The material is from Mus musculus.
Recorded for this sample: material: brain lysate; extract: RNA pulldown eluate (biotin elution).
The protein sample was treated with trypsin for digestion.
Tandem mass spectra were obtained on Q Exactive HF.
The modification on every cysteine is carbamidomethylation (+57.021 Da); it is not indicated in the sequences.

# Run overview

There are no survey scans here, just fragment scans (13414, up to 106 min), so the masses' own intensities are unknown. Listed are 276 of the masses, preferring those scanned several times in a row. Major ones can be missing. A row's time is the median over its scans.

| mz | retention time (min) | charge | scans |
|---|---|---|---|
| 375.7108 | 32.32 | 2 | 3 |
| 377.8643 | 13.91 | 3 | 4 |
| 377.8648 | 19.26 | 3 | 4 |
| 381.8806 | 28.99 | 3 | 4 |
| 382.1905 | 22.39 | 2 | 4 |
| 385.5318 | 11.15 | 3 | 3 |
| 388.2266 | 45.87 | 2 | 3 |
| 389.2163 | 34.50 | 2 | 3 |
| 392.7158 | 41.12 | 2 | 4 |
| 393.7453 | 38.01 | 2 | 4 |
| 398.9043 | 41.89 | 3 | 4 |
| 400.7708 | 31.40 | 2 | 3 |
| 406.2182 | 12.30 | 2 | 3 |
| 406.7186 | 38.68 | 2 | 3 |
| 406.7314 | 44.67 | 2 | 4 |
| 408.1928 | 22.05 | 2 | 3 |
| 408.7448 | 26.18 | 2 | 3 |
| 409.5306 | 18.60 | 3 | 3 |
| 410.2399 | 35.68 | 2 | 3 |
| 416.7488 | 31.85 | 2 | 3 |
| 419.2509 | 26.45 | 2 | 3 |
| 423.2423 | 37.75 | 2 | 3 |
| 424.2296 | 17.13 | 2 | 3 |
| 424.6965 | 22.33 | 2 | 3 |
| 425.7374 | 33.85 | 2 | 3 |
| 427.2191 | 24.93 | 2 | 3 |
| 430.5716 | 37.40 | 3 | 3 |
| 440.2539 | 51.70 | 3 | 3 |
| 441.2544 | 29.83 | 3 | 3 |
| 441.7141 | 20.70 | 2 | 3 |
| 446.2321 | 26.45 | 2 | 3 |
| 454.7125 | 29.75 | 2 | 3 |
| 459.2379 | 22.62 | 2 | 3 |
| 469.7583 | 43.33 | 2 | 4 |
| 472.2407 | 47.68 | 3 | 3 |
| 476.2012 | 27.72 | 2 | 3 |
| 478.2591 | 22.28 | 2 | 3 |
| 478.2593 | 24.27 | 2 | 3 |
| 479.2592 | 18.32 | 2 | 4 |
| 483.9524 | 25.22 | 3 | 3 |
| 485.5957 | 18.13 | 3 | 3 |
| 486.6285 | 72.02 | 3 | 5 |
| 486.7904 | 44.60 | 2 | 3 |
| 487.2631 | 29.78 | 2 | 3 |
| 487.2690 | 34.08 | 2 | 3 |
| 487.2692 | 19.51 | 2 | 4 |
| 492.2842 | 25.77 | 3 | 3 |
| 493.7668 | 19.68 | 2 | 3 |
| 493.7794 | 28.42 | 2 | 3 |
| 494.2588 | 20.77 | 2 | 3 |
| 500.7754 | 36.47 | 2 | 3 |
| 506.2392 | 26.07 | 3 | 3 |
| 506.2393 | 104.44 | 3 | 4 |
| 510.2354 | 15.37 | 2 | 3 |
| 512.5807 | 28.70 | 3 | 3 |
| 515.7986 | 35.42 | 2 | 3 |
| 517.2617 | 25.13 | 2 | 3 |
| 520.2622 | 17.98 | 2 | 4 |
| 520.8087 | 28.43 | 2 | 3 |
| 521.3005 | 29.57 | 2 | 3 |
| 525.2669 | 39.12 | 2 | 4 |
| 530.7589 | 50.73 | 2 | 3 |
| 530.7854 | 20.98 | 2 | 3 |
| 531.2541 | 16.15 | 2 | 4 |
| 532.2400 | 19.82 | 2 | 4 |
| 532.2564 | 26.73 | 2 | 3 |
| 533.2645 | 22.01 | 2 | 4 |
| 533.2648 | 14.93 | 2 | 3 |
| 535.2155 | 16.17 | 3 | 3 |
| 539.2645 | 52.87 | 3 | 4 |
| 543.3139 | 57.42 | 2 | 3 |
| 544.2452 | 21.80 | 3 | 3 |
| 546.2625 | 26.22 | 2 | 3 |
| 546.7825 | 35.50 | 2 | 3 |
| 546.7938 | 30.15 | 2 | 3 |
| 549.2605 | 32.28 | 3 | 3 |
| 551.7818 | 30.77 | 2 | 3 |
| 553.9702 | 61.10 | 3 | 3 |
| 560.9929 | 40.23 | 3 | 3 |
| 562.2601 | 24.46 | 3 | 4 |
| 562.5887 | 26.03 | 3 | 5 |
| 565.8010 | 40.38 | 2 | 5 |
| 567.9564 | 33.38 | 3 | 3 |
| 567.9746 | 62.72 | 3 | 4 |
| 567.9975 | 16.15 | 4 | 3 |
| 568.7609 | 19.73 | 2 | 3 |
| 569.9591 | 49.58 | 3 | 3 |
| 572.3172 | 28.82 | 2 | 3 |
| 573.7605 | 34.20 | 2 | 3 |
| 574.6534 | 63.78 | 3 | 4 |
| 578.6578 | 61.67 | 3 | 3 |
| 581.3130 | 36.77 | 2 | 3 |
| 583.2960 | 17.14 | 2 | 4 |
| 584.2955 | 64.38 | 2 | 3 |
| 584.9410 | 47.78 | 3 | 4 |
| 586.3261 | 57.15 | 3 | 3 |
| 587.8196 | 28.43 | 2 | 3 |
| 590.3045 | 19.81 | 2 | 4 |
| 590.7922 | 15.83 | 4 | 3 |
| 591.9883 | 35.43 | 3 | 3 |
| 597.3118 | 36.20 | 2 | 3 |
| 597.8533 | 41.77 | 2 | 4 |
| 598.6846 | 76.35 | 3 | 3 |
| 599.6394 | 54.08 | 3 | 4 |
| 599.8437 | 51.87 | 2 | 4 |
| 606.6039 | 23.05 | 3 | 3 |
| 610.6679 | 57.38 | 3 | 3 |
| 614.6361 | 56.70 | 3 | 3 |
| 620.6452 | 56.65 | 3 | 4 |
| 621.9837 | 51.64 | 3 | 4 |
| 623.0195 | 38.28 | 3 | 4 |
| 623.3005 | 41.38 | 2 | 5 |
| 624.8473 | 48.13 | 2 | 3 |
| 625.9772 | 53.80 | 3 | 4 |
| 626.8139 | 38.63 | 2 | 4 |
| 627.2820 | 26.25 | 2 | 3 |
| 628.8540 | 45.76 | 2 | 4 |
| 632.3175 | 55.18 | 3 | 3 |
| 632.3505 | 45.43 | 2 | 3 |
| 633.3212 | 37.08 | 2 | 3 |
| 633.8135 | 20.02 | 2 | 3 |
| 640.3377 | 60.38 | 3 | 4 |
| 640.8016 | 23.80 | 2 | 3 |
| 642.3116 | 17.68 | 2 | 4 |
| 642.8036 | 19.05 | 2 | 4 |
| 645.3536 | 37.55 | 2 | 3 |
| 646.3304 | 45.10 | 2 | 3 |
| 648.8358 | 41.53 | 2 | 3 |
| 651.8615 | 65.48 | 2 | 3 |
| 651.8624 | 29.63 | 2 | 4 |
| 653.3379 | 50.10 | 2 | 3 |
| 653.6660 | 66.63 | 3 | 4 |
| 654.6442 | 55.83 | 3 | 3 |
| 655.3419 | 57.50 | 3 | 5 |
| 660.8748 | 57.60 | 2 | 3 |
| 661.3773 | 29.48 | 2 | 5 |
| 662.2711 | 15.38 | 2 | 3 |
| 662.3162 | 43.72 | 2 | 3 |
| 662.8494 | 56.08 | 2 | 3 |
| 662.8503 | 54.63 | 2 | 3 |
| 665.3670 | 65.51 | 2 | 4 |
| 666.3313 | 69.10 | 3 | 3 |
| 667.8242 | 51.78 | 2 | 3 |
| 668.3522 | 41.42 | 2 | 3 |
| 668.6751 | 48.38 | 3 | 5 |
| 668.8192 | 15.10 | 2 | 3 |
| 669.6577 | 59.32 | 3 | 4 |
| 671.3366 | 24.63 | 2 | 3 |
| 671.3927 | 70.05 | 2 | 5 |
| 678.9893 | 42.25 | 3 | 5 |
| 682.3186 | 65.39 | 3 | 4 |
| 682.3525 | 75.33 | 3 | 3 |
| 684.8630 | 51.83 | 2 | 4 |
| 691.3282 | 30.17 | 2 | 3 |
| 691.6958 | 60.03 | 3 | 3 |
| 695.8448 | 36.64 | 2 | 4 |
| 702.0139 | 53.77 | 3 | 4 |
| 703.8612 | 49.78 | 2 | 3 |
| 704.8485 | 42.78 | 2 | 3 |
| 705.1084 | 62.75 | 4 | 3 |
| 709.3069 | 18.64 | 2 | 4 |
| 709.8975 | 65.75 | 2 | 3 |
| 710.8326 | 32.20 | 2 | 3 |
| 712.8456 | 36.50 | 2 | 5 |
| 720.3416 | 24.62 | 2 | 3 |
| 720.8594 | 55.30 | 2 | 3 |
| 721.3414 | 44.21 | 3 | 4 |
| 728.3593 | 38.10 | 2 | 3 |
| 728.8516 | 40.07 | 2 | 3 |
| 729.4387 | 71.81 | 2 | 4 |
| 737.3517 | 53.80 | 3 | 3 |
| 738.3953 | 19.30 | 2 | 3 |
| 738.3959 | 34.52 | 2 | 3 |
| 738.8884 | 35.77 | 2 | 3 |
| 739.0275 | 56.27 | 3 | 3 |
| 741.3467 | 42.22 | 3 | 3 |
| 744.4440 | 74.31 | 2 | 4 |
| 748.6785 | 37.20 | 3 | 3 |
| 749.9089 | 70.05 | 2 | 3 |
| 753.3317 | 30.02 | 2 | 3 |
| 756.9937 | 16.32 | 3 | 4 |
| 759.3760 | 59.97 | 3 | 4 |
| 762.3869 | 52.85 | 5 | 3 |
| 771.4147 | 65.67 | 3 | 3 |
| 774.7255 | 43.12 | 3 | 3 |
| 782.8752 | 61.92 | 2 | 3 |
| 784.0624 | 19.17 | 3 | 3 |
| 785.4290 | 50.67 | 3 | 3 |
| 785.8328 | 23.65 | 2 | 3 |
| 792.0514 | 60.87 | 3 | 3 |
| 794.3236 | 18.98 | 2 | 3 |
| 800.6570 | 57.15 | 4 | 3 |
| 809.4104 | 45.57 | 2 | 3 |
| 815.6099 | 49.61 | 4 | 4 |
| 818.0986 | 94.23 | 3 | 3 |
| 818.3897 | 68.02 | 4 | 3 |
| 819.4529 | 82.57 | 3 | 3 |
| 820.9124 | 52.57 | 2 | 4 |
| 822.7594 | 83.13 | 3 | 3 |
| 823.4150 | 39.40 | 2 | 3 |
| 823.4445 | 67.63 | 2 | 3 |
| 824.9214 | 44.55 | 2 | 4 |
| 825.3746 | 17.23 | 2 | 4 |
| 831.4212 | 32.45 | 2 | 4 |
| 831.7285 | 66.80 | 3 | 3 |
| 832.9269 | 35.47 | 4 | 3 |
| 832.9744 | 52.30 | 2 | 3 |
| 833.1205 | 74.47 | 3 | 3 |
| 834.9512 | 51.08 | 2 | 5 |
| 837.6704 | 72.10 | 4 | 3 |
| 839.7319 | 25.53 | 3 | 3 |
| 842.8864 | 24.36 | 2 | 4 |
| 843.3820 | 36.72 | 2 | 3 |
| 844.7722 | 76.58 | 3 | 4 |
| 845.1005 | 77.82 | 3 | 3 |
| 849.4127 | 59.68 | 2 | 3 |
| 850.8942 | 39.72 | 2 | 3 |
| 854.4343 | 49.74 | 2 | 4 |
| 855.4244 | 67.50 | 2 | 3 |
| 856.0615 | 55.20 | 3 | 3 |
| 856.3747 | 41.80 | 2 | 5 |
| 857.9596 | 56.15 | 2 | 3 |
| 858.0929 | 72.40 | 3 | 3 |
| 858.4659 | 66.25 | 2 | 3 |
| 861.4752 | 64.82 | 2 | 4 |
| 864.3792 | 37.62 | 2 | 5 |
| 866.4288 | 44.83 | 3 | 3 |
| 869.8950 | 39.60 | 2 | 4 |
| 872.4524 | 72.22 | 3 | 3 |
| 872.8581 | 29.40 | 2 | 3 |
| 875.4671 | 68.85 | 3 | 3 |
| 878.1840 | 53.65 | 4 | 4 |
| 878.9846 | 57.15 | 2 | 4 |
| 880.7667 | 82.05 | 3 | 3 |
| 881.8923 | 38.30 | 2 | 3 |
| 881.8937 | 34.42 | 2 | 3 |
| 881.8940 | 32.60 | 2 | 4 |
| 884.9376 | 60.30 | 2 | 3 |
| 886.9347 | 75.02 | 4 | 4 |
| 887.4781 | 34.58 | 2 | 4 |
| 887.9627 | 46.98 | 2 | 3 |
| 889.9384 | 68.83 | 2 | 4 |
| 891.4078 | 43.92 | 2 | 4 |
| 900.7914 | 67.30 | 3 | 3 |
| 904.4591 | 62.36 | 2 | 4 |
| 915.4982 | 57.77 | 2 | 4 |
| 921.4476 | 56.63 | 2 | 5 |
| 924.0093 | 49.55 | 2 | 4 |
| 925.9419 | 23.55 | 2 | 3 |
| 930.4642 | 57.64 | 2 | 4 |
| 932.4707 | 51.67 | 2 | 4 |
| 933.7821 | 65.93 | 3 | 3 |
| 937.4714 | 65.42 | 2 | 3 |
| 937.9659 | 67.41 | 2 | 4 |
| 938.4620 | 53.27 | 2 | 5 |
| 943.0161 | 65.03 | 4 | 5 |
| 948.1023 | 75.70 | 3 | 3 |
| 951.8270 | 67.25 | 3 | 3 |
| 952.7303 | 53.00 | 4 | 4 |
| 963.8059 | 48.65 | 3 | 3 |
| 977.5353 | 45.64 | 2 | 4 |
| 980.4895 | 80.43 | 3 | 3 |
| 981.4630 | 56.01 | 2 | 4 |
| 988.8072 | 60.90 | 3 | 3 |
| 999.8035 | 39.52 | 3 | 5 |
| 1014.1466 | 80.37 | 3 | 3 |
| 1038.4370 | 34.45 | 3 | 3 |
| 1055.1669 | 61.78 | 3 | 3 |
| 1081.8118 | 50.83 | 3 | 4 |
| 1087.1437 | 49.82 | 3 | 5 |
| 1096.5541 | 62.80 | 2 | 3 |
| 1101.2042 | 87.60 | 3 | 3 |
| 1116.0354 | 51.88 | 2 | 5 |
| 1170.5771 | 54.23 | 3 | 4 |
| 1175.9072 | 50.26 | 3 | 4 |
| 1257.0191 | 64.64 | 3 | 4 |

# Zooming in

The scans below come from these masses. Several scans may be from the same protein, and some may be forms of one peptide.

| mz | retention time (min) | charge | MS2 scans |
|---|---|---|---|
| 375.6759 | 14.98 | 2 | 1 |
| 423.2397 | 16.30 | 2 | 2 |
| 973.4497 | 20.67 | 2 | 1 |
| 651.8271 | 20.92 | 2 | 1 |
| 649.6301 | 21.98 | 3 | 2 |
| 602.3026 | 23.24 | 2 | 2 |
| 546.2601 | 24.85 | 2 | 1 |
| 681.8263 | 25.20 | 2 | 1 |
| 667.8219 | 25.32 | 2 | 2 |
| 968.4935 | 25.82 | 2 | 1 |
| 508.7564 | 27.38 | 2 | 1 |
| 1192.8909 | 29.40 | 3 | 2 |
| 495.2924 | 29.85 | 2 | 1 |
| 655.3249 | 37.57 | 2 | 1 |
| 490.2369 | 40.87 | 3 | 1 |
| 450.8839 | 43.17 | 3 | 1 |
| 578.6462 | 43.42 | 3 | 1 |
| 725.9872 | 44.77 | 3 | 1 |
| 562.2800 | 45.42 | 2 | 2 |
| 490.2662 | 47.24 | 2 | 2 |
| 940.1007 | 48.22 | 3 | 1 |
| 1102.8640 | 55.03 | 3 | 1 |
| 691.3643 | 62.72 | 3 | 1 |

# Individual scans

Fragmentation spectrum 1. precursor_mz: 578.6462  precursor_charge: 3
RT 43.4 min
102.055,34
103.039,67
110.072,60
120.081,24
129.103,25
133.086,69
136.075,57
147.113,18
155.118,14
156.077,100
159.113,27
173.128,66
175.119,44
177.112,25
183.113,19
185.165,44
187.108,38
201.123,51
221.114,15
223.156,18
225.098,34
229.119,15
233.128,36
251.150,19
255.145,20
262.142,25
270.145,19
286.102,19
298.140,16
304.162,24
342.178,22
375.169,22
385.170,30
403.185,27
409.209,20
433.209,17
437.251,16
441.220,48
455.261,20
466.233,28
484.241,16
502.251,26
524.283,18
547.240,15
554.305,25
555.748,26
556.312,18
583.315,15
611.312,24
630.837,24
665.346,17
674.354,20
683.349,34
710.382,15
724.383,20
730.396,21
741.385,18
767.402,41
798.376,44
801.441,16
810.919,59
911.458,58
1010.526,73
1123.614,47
Possible sequences:
1. LSSVSHIVLDEIHER - high
Interpreted peaks:
175.119: y1 +R
304.162: y2 +E
441.220: y3 +H
221.114: y3²⁺
554.305: y4 +I
683.349: y5 +E
342.178: y5²⁺
798.376: y6 +D
911.458: y7 +L
1010.526: y8 +V
1123.614: y9 +I
630.837: y10²⁺ +H
674.354: y11²⁺ +S
767.402: y13²⁺ +SV
810.919: y14²⁺ +S
201.123: b2 +LS
611.312: b6
183.113: b2-H2O
270.145: b3-H2O
173.128: a2
583.315: a6
159.113: internal-SV-CO
187.108: internal-SV
223.156: internal-HI-CO
225.098: internal-SH
229.119: internal-LD
251.150: internal-HI
437.251: internal-VSHI
102.055: immonium E
110.072: immonium H

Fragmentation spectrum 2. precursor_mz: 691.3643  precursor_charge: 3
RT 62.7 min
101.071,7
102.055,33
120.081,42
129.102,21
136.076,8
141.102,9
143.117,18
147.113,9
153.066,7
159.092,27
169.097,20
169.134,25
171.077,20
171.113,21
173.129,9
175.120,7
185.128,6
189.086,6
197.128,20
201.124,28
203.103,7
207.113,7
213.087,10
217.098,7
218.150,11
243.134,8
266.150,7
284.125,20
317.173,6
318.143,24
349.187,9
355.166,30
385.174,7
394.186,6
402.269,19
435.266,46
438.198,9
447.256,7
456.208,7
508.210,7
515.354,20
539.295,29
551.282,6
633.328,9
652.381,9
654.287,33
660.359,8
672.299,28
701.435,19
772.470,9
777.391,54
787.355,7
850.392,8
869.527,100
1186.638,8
Possible sequences:
1. FSTPDAAPVSTEPAWLALAK - fairly high
Interpreted peaks:
147.113: y1 +K
218.150: y2 +A
402.269: y4 +AL
515.354: y5 +L
701.435: y6 +W
772.470: y7 +A
869.527: y8 +P
435.266: y8²⁺
1186.638: y11 +STE
787.355: b8
129.102: y1-H2O
201.124: y2-NH3
217.098: b2-H2O
318.143: b3-H2O
672.299: b7-H2O
207.113: a2
141.102: internal-AP-CO
169.097: internal-AP
169.134: internal-PV-CO
171.077: internal-ST-H2O
185.128: internal-LA
189.086: internal-ST
197.128: internal-PV
213.087: internal-PD
284.125: internal-PDA
385.174: internal-TPDA
539.295: internal-PAWLA
551.282: internal-PDAAPV
652.381: internal-PAWLAL
102.055: immonium E
120.081: immonium F
159.092: immonium W

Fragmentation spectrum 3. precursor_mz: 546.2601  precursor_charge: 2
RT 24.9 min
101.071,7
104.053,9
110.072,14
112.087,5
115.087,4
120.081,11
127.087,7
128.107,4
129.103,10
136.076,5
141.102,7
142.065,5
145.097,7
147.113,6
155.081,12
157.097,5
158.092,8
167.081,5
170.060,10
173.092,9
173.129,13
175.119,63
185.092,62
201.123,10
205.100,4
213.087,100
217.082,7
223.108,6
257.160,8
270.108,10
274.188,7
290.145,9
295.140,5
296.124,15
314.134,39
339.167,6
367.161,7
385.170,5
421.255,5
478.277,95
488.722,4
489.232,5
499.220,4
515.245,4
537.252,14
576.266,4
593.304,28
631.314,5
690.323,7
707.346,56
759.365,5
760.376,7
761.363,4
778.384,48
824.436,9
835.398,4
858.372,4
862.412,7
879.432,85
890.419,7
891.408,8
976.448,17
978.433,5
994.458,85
Possible sequences:
1. PDTANDGFVR - high
Interpreted peaks:
175.119: y1 +R
274.188: y2 +V
421.255: y3 +F
478.277: y4 +G
593.304: y5 +D
707.346: y6 +N
778.384: y7 +A
879.432: y8 +T
994.458: y9 +D
213.087: b2 +PD
314.134: b3 +T
385.170: b4 +A
158.092: y1-NH3
257.160: y2-NH3
690.323: y6-NH3
760.376: y7-H2O
761.363: y7-NH3
862.412: y8-NH3
976.448: y9-H2O
488.722: y9-H2O²⁺
296.124: b3-H2O
367.161: b4-H2O
185.092: a2
537.252: prec-H2O²⁺
145.097: internal-TA-CO
155.081: internal-TA-H2O
173.092: internal-TA
217.082: internal-DT
112.087: immonium R-NH3
120.081: immonium F

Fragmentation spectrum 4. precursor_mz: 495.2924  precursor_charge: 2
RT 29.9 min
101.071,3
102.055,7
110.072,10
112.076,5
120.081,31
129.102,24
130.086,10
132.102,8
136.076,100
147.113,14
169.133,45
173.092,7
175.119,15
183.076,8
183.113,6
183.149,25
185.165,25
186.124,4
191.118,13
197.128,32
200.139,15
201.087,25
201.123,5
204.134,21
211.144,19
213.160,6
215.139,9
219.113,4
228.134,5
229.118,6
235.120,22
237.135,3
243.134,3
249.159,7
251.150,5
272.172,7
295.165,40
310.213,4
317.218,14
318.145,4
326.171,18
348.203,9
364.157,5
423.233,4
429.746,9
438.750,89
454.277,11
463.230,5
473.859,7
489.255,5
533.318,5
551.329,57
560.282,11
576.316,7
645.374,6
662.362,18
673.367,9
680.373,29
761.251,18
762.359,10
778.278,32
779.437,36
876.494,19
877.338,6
Possible sequences:
1. LPVEPHIGK - low
2. LPVEPHLGK - low
I/L variants: identical fragment masses.
Interpreted peaks (best match):
147.113: y1 +K
204.134: y2 +G
317.218: y3 +I
454.277: y4 +H
551.329: y5 +P
680.373: y6 +E
779.437: y7 +V
876.494: y8 +P
438.750: y8²⁺
211.144: b2 +LP
310.213: b3 +V
673.367: b6 +EPH
129.102: y1-H2O
130.086: y1-NH3
186.124: y2-H2O
662.362: y6-H2O
429.746: y8-H2O²⁺
183.149: a2
645.374: a6
326.171: internal-PVE
348.203: internal-PHI
463.230: internal-VEPH
560.282: internal-PVEPH
102.055: immonium E
110.072: immonium H

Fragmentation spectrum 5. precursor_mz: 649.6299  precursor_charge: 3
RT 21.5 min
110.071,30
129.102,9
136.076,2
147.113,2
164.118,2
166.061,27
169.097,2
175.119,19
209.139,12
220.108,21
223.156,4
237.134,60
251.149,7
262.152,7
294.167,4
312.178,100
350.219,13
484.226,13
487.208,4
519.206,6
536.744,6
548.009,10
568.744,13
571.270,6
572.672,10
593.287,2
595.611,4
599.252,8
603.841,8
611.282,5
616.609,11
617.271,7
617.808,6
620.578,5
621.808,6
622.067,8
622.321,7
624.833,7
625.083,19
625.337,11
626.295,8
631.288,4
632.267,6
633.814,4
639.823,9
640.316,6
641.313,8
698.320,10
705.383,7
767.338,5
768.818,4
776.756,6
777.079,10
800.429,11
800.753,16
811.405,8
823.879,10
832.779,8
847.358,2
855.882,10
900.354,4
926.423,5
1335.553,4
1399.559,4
Possible sequences:
1. VHLENM[Oxidation]GSHDIVDGN[Deamidated]HR - high
Interpreted peaks:
175.119: y1 +R
312.178: y2 +H
484.226: y4 +GN[Deamidated]
599.252: y5 +D
698.320: y6 +V
811.405: y7 +I
926.423: y8 +D
855.882: y15²⁺
616.609: y16³⁺ +H
237.134: b2 +VH
350.219: b3 +L
568.744: b10²⁺
294.167: y2-H2O
823.879: y15-CH4SO²⁺
847.358: y15-NH3²⁺
209.139: a2
223.156: internal-HL-CO
251.149: internal-HL
110.071: immonium H

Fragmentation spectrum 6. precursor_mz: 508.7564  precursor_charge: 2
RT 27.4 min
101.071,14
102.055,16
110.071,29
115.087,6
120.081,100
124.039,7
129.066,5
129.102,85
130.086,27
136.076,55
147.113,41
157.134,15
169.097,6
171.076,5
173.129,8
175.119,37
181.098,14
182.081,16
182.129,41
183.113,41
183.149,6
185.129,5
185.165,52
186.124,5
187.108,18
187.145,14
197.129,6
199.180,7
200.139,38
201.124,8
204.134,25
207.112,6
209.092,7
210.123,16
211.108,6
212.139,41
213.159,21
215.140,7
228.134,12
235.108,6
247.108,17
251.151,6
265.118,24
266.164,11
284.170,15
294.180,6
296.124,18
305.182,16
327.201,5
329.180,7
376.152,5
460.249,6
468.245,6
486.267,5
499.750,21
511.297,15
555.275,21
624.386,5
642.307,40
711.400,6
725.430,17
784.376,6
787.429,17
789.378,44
Possible sequences:
1. QVFSSYTGK - high
Interpreted peaks:
147.113: y1 +K
204.134: y2 +G
305.182: y3 +T
468.245: y4 +Y
555.275: y5 +S
642.307: y6 +S
789.378: y7 +F
228.134: b2 +QV
129.102: y1-H2O
130.086: y1-NH3
186.124: y2-H2O
187.108: y2-NH3
210.123: b2-H2O
211.108: b2-NH3
101.071: a1
200.139: a2
499.750: prec-H2O²⁺
207.112: internal-FS-CO
235.108: internal-FS
247.108: internal-YT-H2O
265.118: internal-YT
120.081: immonium F
136.076: immonium Y

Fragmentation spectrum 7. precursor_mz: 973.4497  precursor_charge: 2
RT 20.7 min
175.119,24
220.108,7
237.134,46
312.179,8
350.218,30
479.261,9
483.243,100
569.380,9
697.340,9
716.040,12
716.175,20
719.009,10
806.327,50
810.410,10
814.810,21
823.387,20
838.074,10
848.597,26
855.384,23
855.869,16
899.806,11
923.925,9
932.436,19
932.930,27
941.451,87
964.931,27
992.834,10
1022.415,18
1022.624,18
Against scan 5, this peptide measures about 0.98 Da lighter. The peaks in common include that scan's b2, b3, y1 and y2. Shifted by that mass, divided by the ion's charge: scan 5's y4 to 483.243, y6 to 697.340, y7 to 810.410, y15²⁺ to 855.384.
Possible sequences:
1. VHLENM[Oxidation]GSHDIVDGNHR - high
Interpreted peaks:
175.119: y1 +R
312.179: y2 +H
483.243: y4 +GN
697.340: y6 +VD
810.410: y7 +I
855.384: y15²⁺
923.925: y16²⁺ +H
237.134: b2 +VH
350.218: b3 +L
479.261: b4 +E
823.387: y15-CH4SO²⁺
941.451: prec-CH4SO²⁺
964.931: prec-NH3²⁺

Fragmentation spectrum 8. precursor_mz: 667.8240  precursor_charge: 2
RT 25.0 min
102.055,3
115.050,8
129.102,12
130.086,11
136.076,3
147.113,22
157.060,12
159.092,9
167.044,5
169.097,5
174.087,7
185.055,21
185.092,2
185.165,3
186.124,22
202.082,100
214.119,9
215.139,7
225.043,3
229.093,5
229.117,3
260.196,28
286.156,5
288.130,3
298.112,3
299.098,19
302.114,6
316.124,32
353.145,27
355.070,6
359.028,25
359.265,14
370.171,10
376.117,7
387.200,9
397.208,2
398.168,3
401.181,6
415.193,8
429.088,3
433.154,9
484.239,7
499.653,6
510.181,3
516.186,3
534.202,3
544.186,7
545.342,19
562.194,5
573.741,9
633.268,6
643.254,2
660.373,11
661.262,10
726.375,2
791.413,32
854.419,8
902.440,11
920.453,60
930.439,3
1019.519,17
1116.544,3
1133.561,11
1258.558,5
Possible sequences:
1. SNNVEMDWVLK - high
Interpreted peaks:
147.113: y1 +K
260.196: y2 +L
359.265: y3 +V
545.342: y4 +W
660.373: y5 +D
791.413: y6 +M
920.453: y7 +E
1019.519: y8 +V
1133.561: y9 +N
202.082: b2 +SN
316.124: b3 +N
415.193: b4 +V
129.102: y1-H2O
130.086: y1-NH3
387.200: y6-H2O²⁺
902.440: y7-H2O
1116.544: y9-NH3
185.055: b2-NH3
298.112: b3-H2O
299.098: b3-NH3
398.168: b4-NH3
174.087: a2
288.130: a3
186.124: internal-NV-CO
214.119: internal-NV
229.093: internal-NN
229.117: internal-VE
286.156: internal-WV
302.114: internal-DW
376.117: internal-EMD
401.181: internal-DWV
433.154: internal-MDW
562.194: internal-EMDW
102.055: immonium E
159.092: immonium W

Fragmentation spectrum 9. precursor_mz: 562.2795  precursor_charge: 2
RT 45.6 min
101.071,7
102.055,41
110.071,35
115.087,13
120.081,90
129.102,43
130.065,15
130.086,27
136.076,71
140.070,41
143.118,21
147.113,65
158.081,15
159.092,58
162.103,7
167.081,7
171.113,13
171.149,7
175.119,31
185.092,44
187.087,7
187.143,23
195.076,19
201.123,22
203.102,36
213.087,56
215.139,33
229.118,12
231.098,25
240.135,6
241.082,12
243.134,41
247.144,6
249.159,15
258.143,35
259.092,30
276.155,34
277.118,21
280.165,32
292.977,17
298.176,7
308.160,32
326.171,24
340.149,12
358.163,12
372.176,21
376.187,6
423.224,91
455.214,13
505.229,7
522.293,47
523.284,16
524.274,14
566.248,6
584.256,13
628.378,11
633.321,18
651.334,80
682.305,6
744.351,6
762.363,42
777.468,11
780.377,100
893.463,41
Possible sequences:
1. ETLEEVFEK - high
Interpreted peaks:
147.113: y1 +K
276.155: y2 +E
423.224: y3 +F
522.293: y4 +V
651.334: y5 +E
326.171: y5²⁺
780.377: y6 +E
893.463: y7 +L
231.098: b2 +ET
129.102: y1-H2O
130.086: y1-NH3
258.143: y2-H2O
633.321: y5-H2O
762.363: y6-H2O
213.087: b2-H2O
455.214: b4-H2O
584.256: b5-H2O
102.055: a1
203.102: a2
187.143: internal-TL-CO
201.123: internal-EV-CO
215.139: internal-TL
229.118: internal-EV
241.082: internal-EE-H2O
243.134: internal-LE
247.144: internal-VF
259.092: internal-EE
277.118: internal-FE
340.149: internal-EEV-H2O
358.163: internal-EEV
372.176: internal-LEE
376.187: internal-EVF
505.229: internal-EEVF
120.081: immonium F

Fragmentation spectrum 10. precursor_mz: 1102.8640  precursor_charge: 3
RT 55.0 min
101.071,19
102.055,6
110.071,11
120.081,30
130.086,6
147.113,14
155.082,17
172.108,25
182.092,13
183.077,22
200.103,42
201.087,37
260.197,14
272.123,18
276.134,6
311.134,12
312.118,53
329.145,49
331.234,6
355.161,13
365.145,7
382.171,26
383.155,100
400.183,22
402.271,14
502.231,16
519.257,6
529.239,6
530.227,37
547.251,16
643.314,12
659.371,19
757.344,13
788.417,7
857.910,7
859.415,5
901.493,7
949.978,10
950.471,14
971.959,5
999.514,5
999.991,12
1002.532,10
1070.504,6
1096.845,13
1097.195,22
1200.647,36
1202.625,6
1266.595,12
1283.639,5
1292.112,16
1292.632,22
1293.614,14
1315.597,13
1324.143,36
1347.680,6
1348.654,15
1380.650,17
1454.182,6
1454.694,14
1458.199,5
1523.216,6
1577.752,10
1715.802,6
Possible sequences:
1. QAEAFLNN[Deamidated]QEYVLAHTEM[Oxidation]PTTLEGAEAAIK - low
2. QAEAFLN[Deamidated]NQEYVLAHTEM[Oxidation]PTTLEGAEAAIK - very low
3. QAEAFLNNQ[Deamidated]EYVLAHTEM[Oxidation]PTTLEGAEAAIK - very low
Positional isomers that this scan does not fully resolve.
Interpreted peaks (best match):
147.113: y1 +K
260.197: y2 +I
331.234: y3 +A
402.271: y4 +A
659.371: y7 +GAE
788.417: y8 +E
901.493: y9 +L
1200.647: y12 +PTT
1347.680: y13 +M[Oxidation]
857.910: y16²⁺ +HTE
949.978: y18²⁺ +LA
999.514: y19²⁺ +V
1324.143: y24²⁺
200.103: b2 +QA
329.145: b3 +E
400.183: b4 +A
547.251: b5 +F
130.086: y1-NH3
182.092: b2-H2O
183.077: b2-NH3
311.134: b3-H2O
312.118: b3-NH3
382.171: b4-H2O
383.155: b4-NH3
529.239: b5-H2O
530.227: b5-NH3
643.314: b6-NH3
757.344: b7-NH3
1315.597: b23-H2O²⁺
101.071: a1
172.108: a2
519.257: a5
1097.195: prec-NH3³⁺
201.087: internal-AE
272.123: internal-AEA
102.055: immonium E
110.071: immonium H
120.081: immonium F
950.471: y18²⁺ M+1

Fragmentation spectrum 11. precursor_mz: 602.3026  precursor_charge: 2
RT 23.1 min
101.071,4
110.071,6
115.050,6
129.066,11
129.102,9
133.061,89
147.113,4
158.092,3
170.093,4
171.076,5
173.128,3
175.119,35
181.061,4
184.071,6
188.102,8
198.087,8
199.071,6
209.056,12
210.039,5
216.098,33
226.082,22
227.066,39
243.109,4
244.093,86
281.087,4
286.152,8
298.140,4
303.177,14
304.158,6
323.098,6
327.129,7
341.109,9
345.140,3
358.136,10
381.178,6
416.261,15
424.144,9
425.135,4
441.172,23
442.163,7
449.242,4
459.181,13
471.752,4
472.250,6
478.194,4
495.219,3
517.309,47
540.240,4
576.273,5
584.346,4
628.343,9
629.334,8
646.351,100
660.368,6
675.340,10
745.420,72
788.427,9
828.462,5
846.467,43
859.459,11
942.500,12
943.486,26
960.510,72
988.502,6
Possible sequences:
1. DQNTVETLQR - high
Interpreted peaks:
175.119: y1 +R
303.177: y2 +Q
416.261: y3 +L
517.309: y4 +T
646.351: y5 +E
745.420: y6 +V
846.467: y7 +T
960.510: y8 +N
244.093: b2 +DQ
358.136: b3 +N
459.181: b4 +T
158.092: y1-NH3
286.152: y2-NH3
628.343: y5-H2O
828.462: y7-H2O
942.500: y8-H2O
943.486: y8-NH3
471.752: y8-H2O²⁺
472.250: y8-NH3²⁺
226.082: b2-H2O
227.066: b2-NH3
341.109: b3-NH3
441.172: b4-H2O
540.240: b5-H2O
216.098: a2
243.109: internal-QN
101.071: immonium Q

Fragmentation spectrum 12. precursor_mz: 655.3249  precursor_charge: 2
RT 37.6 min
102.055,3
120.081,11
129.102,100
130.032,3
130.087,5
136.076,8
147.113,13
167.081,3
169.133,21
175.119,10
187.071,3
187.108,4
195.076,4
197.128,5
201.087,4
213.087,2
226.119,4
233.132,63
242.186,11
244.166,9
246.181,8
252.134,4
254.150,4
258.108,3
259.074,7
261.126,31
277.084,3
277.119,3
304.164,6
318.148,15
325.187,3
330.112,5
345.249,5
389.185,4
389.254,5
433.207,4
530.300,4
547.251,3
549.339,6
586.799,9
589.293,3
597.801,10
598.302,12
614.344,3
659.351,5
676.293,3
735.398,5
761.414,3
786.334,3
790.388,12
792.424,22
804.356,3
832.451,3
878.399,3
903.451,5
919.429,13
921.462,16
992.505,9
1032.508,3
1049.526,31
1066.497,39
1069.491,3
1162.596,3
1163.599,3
Possible sequences:
1. M[Oxidation]LGAEGGEGFVVK - high
Interpreted peaks:
147.113: y1 +K
246.181: y2 +V
345.249: y3 +V
549.339: y5 +GF
735.398: y7 +GE
792.424: y8 +G
921.462: y9 +E
992.505: y10 +A
1049.526: y11 +G
261.126: b2 +M[Oxidation]L
318.148: b3 +G
389.185: b4 +A
129.102: y1-H2O
130.087: y1-NH3
903.451: y9-H2O
1032.508: y11-NH3
197.128: b2-CH4SO
254.150: b3-CH4SO
325.187: b4-CH4SO
233.132: a2
187.071: internal-EG
201.087: internal-AE
258.108: internal-GAE
304.164: internal-GFV
433.207: internal-EGFV
102.055: immonium E
120.081: immonium F

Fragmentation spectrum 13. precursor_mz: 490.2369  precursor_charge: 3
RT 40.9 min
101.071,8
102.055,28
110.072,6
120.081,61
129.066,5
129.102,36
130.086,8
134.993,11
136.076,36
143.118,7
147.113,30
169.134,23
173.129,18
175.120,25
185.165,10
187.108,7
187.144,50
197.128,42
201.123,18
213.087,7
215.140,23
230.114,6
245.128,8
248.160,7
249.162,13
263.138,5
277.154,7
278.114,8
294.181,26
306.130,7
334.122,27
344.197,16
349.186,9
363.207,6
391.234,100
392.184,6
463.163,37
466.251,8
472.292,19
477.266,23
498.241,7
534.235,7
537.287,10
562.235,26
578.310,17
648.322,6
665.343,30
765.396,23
Possible sequences:
1. M[Oxidation]WEVLESTTQTK - high
Interpreted peaks:
147.113: y1 +K
248.160: y2 +T
477.266: y4 +TQ
578.310: y5 +T
665.343: y6 +S
334.122: b2 +M[Oxidation]W
463.163: b3 +E
562.235: b4 +V
129.102: y1-H2O
130.086: y1-NH3
648.322: y6-NH3
306.130: a2
534.235: a4
101.071: immonium Q
102.055: immonium E

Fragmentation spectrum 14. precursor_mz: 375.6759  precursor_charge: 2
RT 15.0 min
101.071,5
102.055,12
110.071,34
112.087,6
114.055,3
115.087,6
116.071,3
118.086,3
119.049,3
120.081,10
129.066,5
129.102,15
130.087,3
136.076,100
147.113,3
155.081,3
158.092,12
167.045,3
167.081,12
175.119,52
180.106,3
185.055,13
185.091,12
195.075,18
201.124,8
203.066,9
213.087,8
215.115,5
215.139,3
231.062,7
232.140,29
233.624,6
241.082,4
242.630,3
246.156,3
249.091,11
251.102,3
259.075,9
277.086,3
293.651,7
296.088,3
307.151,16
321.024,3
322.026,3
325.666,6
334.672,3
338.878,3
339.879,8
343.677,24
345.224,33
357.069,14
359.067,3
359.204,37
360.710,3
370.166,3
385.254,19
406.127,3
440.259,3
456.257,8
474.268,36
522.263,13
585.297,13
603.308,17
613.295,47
Possible sequences: unknown

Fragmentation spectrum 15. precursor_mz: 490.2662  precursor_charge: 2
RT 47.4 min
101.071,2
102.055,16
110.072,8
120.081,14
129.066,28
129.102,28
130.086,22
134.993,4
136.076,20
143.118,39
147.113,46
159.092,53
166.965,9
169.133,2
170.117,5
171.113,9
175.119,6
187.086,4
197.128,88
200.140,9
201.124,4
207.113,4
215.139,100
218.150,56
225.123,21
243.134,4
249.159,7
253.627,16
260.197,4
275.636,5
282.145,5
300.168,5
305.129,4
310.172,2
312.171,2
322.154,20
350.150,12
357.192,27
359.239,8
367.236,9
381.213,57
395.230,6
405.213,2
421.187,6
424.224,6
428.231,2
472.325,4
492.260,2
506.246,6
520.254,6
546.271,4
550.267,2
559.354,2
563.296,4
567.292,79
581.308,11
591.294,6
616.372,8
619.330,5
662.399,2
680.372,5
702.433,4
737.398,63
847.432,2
Possible sequences:
1. EIGLWYAK - high
Interpreted peaks:
147.113: y1 +K
218.150: y2 +A
381.213: y3 +Y
567.292: y4 +W
680.372: y5 +L
737.398: y6 +G
243.134: b2 +EI
129.102: y1-H2O
130.086: y1-NH3
200.140: y2-H2O
201.124: y2-NH3
550.267: y4-NH3
275.636: y4-NH3²⁺
225.123: b2-H2O
282.145: b3-H2O
395.230: b4-H2O
581.308: b5-H2O
102.055: a1
215.139: a2
143.118: internal-IG-CO
171.113: internal-IG
300.168: internal-LW
322.154: internal-WY-CO
350.150: internal-WY
357.192: internal-GLW
421.187: internal-WYA
520.254: internal-GLWY
136.076: immonium Y
159.092: immonium W

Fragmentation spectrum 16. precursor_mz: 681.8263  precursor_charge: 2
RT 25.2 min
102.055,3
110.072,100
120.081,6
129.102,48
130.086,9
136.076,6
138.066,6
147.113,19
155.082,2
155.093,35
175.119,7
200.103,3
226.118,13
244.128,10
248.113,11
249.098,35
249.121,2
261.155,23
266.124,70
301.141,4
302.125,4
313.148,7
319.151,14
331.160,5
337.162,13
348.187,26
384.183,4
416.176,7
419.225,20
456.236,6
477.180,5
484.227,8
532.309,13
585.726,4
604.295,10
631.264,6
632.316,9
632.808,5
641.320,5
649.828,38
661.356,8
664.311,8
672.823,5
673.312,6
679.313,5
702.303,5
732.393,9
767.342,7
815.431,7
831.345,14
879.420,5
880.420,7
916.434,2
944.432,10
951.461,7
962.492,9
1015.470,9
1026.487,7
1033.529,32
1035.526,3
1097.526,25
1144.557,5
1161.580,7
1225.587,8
Possible sequences:
1. HQAFM[Oxidation]AELASNK - high
Interpreted peaks:
147.113: y1 +K
261.155: y2 +N
348.187: y3 +S
419.225: y4 +A
532.309: y5 +L
661.356: y6 +E
732.393: y7 +A
879.420: y8 +M[Oxidation]
1026.487: y9 +F
1097.526: y10 +A
1225.587: y11 +Q
266.124: b2 +HQ
337.162: b3 +A
484.227: b4 +F
631.264: b5 +M[Oxidation]
702.303: b6 +A
831.345: b7 +E
416.176: b7²⁺
944.432: b8 +L
1015.470: b9 +A
129.102: y1-H2O
130.086: y1-NH3
244.128: y2-NH3
331.160: y3-NH3
815.431: y8-CH4SO
962.492: y9-CH4SO
1033.529: y10-CH4SO
604.295: y11-H2O²⁺
248.113: b2-H2O
249.098: b2-NH3
319.151: b3-H2O
767.342: b7-CH4SO
456.236: a4
916.434: a8
649.828: prec-CH4SO²⁺
672.823: prec-H2O²⁺
673.312: prec-NH3²⁺
200.103: internal-QA
102.055: immonium E
110.072: immonium H
120.081: immonium F

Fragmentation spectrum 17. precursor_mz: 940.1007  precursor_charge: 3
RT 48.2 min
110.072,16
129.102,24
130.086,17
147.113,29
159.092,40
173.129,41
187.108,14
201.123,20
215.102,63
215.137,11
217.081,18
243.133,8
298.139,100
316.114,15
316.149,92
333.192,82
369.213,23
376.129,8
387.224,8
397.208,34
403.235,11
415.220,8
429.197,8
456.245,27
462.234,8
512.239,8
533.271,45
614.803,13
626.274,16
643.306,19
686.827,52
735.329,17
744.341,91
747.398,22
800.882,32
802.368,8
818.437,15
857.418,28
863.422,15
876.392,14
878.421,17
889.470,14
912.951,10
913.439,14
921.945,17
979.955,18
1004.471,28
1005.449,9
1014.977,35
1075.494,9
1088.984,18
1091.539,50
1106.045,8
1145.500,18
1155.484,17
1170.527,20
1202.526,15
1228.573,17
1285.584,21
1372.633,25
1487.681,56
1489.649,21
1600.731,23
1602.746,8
Possible sequences:
1. VDTVNNM[Oxidation]ADELIN[Deamidated]SGHSDAATIAEWK - high
Interpreted peaks:
147.113: y1 +K
333.192: y2 +W
462.234: y3 +E
533.271: y4 +A
747.398: y6 +TI
818.437: y7 +A
889.470: y8 +A
1091.539: y10 +SD
1228.573: y11 +H
614.803: y11²⁺
1372.633: y13 +SG
686.827: y13²⁺
1487.681: y14 +N[Deamidated]
744.341: y14²⁺
1600.731: y15 +I
800.882: y15²⁺
857.418: y16²⁺ +L
921.945: y17²⁺ +E
1014.977: y19²⁺ +AD
1145.500: y21²⁺ +NM[Oxidation]
1202.526: y22²⁺ +N
215.102: b2 +VD
316.149: b3 +T
415.220: b4 +V
643.306: b6 +NN
129.102: y1-H2O
130.086: y1-NH3
735.329: y14-H2O²⁺
912.951: y17-H2O²⁺
913.439: y17-NH3²⁺
298.139: b3-H2O
397.208: b4-H2O
512.239: b5-NH3
626.274: b6-NH3
1170.527: b23-NH3²⁺
187.108: a2
387.224: a4
173.129: internal-TV-CO
201.123: internal-TV
215.137: internal-TI
217.081: internal-DT
243.133: internal-EL
316.114: internal-ADE
376.129: internal-NNM[Oxidation]
429.197: internal-ADEL
110.072: immonium H
159.092: immonium W

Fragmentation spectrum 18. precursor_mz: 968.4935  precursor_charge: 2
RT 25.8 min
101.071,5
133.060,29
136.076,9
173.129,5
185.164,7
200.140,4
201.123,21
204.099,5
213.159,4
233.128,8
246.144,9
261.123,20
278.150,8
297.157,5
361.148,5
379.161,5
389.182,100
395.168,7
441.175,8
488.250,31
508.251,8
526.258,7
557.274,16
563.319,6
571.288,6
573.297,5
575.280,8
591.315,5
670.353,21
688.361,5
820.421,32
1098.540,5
Possible sequences:
1. YPQAPIVMGYTSVGPEVK - low
Interpreted peaks:
261.123: b2 +YP
389.182: b3 +Q
557.274: b5 +AP
670.353: b6 +I
575.280: y11-H2O²⁺
233.128: a2
185.164: internal-IV-CO
213.159: internal-IV
297.157: internal-PQA
101.071: immonium Q
136.076: immonium Y

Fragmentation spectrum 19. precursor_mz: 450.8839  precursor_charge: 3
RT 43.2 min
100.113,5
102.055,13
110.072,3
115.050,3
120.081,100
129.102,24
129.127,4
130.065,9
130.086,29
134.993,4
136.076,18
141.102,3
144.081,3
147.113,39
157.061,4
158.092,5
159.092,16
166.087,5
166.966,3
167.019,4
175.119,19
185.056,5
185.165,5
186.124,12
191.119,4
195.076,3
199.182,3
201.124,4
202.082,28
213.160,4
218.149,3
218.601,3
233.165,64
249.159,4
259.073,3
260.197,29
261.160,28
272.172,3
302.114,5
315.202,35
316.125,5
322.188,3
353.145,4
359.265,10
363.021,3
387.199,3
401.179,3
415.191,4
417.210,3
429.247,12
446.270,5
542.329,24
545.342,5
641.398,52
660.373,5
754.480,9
Relative to scan 8, the neutral mass is about 16.00 Da heavier. The peaks in common include that scan's b2, b3, b4, y1, y2, y3, y4 and y5.
Possible sequences:
1. SNNVEM[Oxidation]DWVLK - high
Interpreted peaks:
147.113: y1 +K
260.197: y2 +L
359.265: y3 +V
545.342: y4 +W
660.373: y5 +D
202.082: b2 +SN
316.125: b3 +N
415.191: b4 +V
129.102: y1-H2O
130.086: y1-NH3
185.056: b2-NH3
387.199: a4
401.179: internal-DWV
102.055: immonium E
159.092: immonium W

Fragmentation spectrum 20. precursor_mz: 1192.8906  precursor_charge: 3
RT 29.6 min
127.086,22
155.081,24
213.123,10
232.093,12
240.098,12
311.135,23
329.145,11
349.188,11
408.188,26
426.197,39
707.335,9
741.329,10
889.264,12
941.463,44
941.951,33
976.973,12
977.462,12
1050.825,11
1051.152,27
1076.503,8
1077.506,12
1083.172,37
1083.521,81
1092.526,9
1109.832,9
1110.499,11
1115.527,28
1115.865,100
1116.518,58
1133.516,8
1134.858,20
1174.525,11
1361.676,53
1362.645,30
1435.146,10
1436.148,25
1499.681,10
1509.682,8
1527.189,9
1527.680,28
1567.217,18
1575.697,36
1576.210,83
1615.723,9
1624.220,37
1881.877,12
Possible sequences: no peptide assigned

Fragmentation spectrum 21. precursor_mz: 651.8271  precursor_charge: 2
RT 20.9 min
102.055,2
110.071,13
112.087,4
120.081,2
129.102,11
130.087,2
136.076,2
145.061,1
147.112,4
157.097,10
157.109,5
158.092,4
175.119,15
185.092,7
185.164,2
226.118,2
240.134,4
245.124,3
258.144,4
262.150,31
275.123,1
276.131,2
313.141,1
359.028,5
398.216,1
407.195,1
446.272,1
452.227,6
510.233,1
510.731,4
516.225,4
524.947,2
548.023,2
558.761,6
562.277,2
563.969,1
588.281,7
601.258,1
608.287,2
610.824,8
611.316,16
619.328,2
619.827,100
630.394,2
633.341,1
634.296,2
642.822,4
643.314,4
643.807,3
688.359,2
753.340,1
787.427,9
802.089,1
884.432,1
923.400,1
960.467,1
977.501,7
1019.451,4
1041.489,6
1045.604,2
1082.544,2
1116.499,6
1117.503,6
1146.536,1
Possible sequences:
1. RPM[Oxidation]DVPTVESR - high
Interpreted peaks:
175.119: y1 +R
262.150: y2 +S
688.359: y6
787.427: y7 +V
1146.536: y10 +PM[Oxidation]D
516.225: b4
407.195: b7²⁺ +VPT
1041.489: b9 +VE
157.109: y1-H2O
158.092: y1-NH3
245.124: y2-NH3
884.432: y8-H2O
1082.544: y10-CH4SO
977.501: b9-CH4SO
619.827: prec-CH4SO²⁺
642.822: prec-H2O²⁺
643.314: prec-NH3²⁺
102.055: immonium E
112.087: immonium R-NH3

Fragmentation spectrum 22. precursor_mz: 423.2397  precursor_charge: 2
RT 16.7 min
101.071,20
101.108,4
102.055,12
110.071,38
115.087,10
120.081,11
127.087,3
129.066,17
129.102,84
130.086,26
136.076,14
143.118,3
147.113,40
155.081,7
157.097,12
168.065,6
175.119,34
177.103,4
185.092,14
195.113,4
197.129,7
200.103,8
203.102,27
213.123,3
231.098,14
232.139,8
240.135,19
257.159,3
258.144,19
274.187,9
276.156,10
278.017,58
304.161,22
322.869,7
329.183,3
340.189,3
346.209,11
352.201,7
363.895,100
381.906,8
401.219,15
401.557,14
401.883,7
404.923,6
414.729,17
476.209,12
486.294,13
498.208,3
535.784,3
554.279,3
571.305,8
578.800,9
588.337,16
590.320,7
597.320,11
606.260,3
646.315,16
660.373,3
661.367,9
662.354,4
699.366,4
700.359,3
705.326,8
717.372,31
Possible sequences:
1. KELQ[Deamidated]AAGK - medium
2. KEIQEAK - very low
3. KEVNDLK - very low
Different peptides fit this precursor.
Interpreted peaks (best match):
147.113: y1 +K
346.209: y4 +AAG
588.337: y6 +LQ[Deamidated]
717.372: y7 +E
258.144: b2 +KE
571.305: b5 +LQ[Deamidated]A
699.366: b7 +AG
129.102: y1-H2O
130.086: y1-NH3
257.159: y3-H2O
329.183: y4-NH3
700.359: y7-NH3
240.135: b2-H2O
554.279: b5-NH3
101.108: a1
414.729: prec-NH3²⁺
200.103: internal-AAG
102.055: immonium E

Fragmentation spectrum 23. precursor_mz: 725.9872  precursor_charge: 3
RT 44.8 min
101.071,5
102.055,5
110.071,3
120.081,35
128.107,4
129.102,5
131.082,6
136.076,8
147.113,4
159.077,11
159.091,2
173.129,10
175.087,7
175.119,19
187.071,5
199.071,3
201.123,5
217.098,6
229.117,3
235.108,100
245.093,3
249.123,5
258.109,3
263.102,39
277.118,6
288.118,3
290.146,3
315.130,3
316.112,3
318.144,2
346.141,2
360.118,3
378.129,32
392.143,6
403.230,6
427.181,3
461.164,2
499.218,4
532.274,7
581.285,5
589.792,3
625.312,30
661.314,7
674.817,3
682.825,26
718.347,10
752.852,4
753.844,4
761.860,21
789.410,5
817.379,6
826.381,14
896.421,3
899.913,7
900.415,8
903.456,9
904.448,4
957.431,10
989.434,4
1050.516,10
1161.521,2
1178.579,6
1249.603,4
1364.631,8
Possible sequences: no peptide assigned

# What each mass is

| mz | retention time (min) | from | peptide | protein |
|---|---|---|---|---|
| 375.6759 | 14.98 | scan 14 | not assigned | - |
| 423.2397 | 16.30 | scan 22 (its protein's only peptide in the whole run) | KELQ[Deamidated]AAGK (uncertain) | Gpi, if the peptide is right (rests on one peptide) |
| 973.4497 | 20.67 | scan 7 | VHLENM[Oxidation]GSHDIVDGNHR | Sptbn1 (or a close relative) |
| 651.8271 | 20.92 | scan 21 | RPM[Oxidation]DVPTVESR | Cracd |
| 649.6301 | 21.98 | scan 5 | VHLENM[Oxidation]GSHDIVDGN[Deamidated]HR | Sptbn1 (or a close relative) |
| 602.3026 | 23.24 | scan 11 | DQNTVETLQR | Sptbn1 |
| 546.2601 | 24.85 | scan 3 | PDTANDGFVR | Hnrnph1 (or a close relative) |
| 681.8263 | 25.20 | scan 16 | HQAFM[Oxidation]AELASNK | Sptbn1 |
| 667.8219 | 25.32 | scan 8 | SNNVEMDWVLK | Hnrnph1 |
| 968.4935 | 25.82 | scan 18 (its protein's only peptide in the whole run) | YPQAPIVMGYTSVGPEVK (uncertain) | Aox1, if the peptide is right (rests on one peptide) |
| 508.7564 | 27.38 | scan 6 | QVFSSYTGK | Ptprz1 |
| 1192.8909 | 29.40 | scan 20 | not assigned | - |
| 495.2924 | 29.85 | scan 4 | LPVEPHIGK (I or L uncertain) | Dhx36 (or a close relative) |
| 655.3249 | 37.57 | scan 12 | M[Oxidation]LGAEGGEGFVVK | Hnrnph1 |
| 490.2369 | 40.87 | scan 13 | M[Oxidation]WEVLESTTQTK | Sptbn1 |
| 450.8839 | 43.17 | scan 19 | SNNVEM[Oxidation]DWVLK | Hnrnph1 |
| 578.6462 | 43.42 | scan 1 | LSSVSHIVLDEIHER | Dhx36 |
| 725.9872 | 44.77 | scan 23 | not assigned | - |
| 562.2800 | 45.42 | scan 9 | ETLEEVFEK | Ncl |
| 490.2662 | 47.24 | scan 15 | EIGLWYAK | Dhx36 |
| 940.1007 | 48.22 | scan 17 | VDTVNNM[Oxidation]ADELIN[Deamidated]SGHSDAATIAEWK | Sptbn1 |
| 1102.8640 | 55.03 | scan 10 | QAEAFLNN[Deamidated]QEYVLAHTEM[Oxidation]PTTLEGAEAAIK (site uncertain) | Sptbn1 |
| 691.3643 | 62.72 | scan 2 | FSTPDAAPVSTEPAWLALAK | Cracd |

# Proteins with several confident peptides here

- Scans 1, 4 and 15: 3 peptides of ATP-dependent DNA/RNA helicase DHX36 (Dhx36, Q8VHK9). These scans cover residues 54-61, 318-332 and 689-697 of its 1001 residues. 1 of the peptides could also come from a close relative.
- Scans 2 and 21: 2 peptides of Capping protein-inhibiting regulator of actin dynamics (Cracd, Q5PR69). These scans cover residues 708-718 and 1258-1277 of its 1291 residues.
- Scans 3, 8, 12 and 19: 3 peptides of Heterogeneous nuclear ribonucleoprotein H (Hnrnph1, O35737). These scans cover residues 2-14, 88-98 and 105-114 of its 449 residues. 1 of the peptides could also come from a close relative.
- Scans 5, 7, 10, 11, 13, 16 and 17: 6 peptides of Spectrin beta chain, non-erythrocytic 1 (Sptbn1, Q62261). These scans cover residues 128-144, 1180-1209, 1316-1327, 1361-1372, 1755-1780 and 1835-1844 of its 2363 residues. 1 of the peptides could also come from a close relative.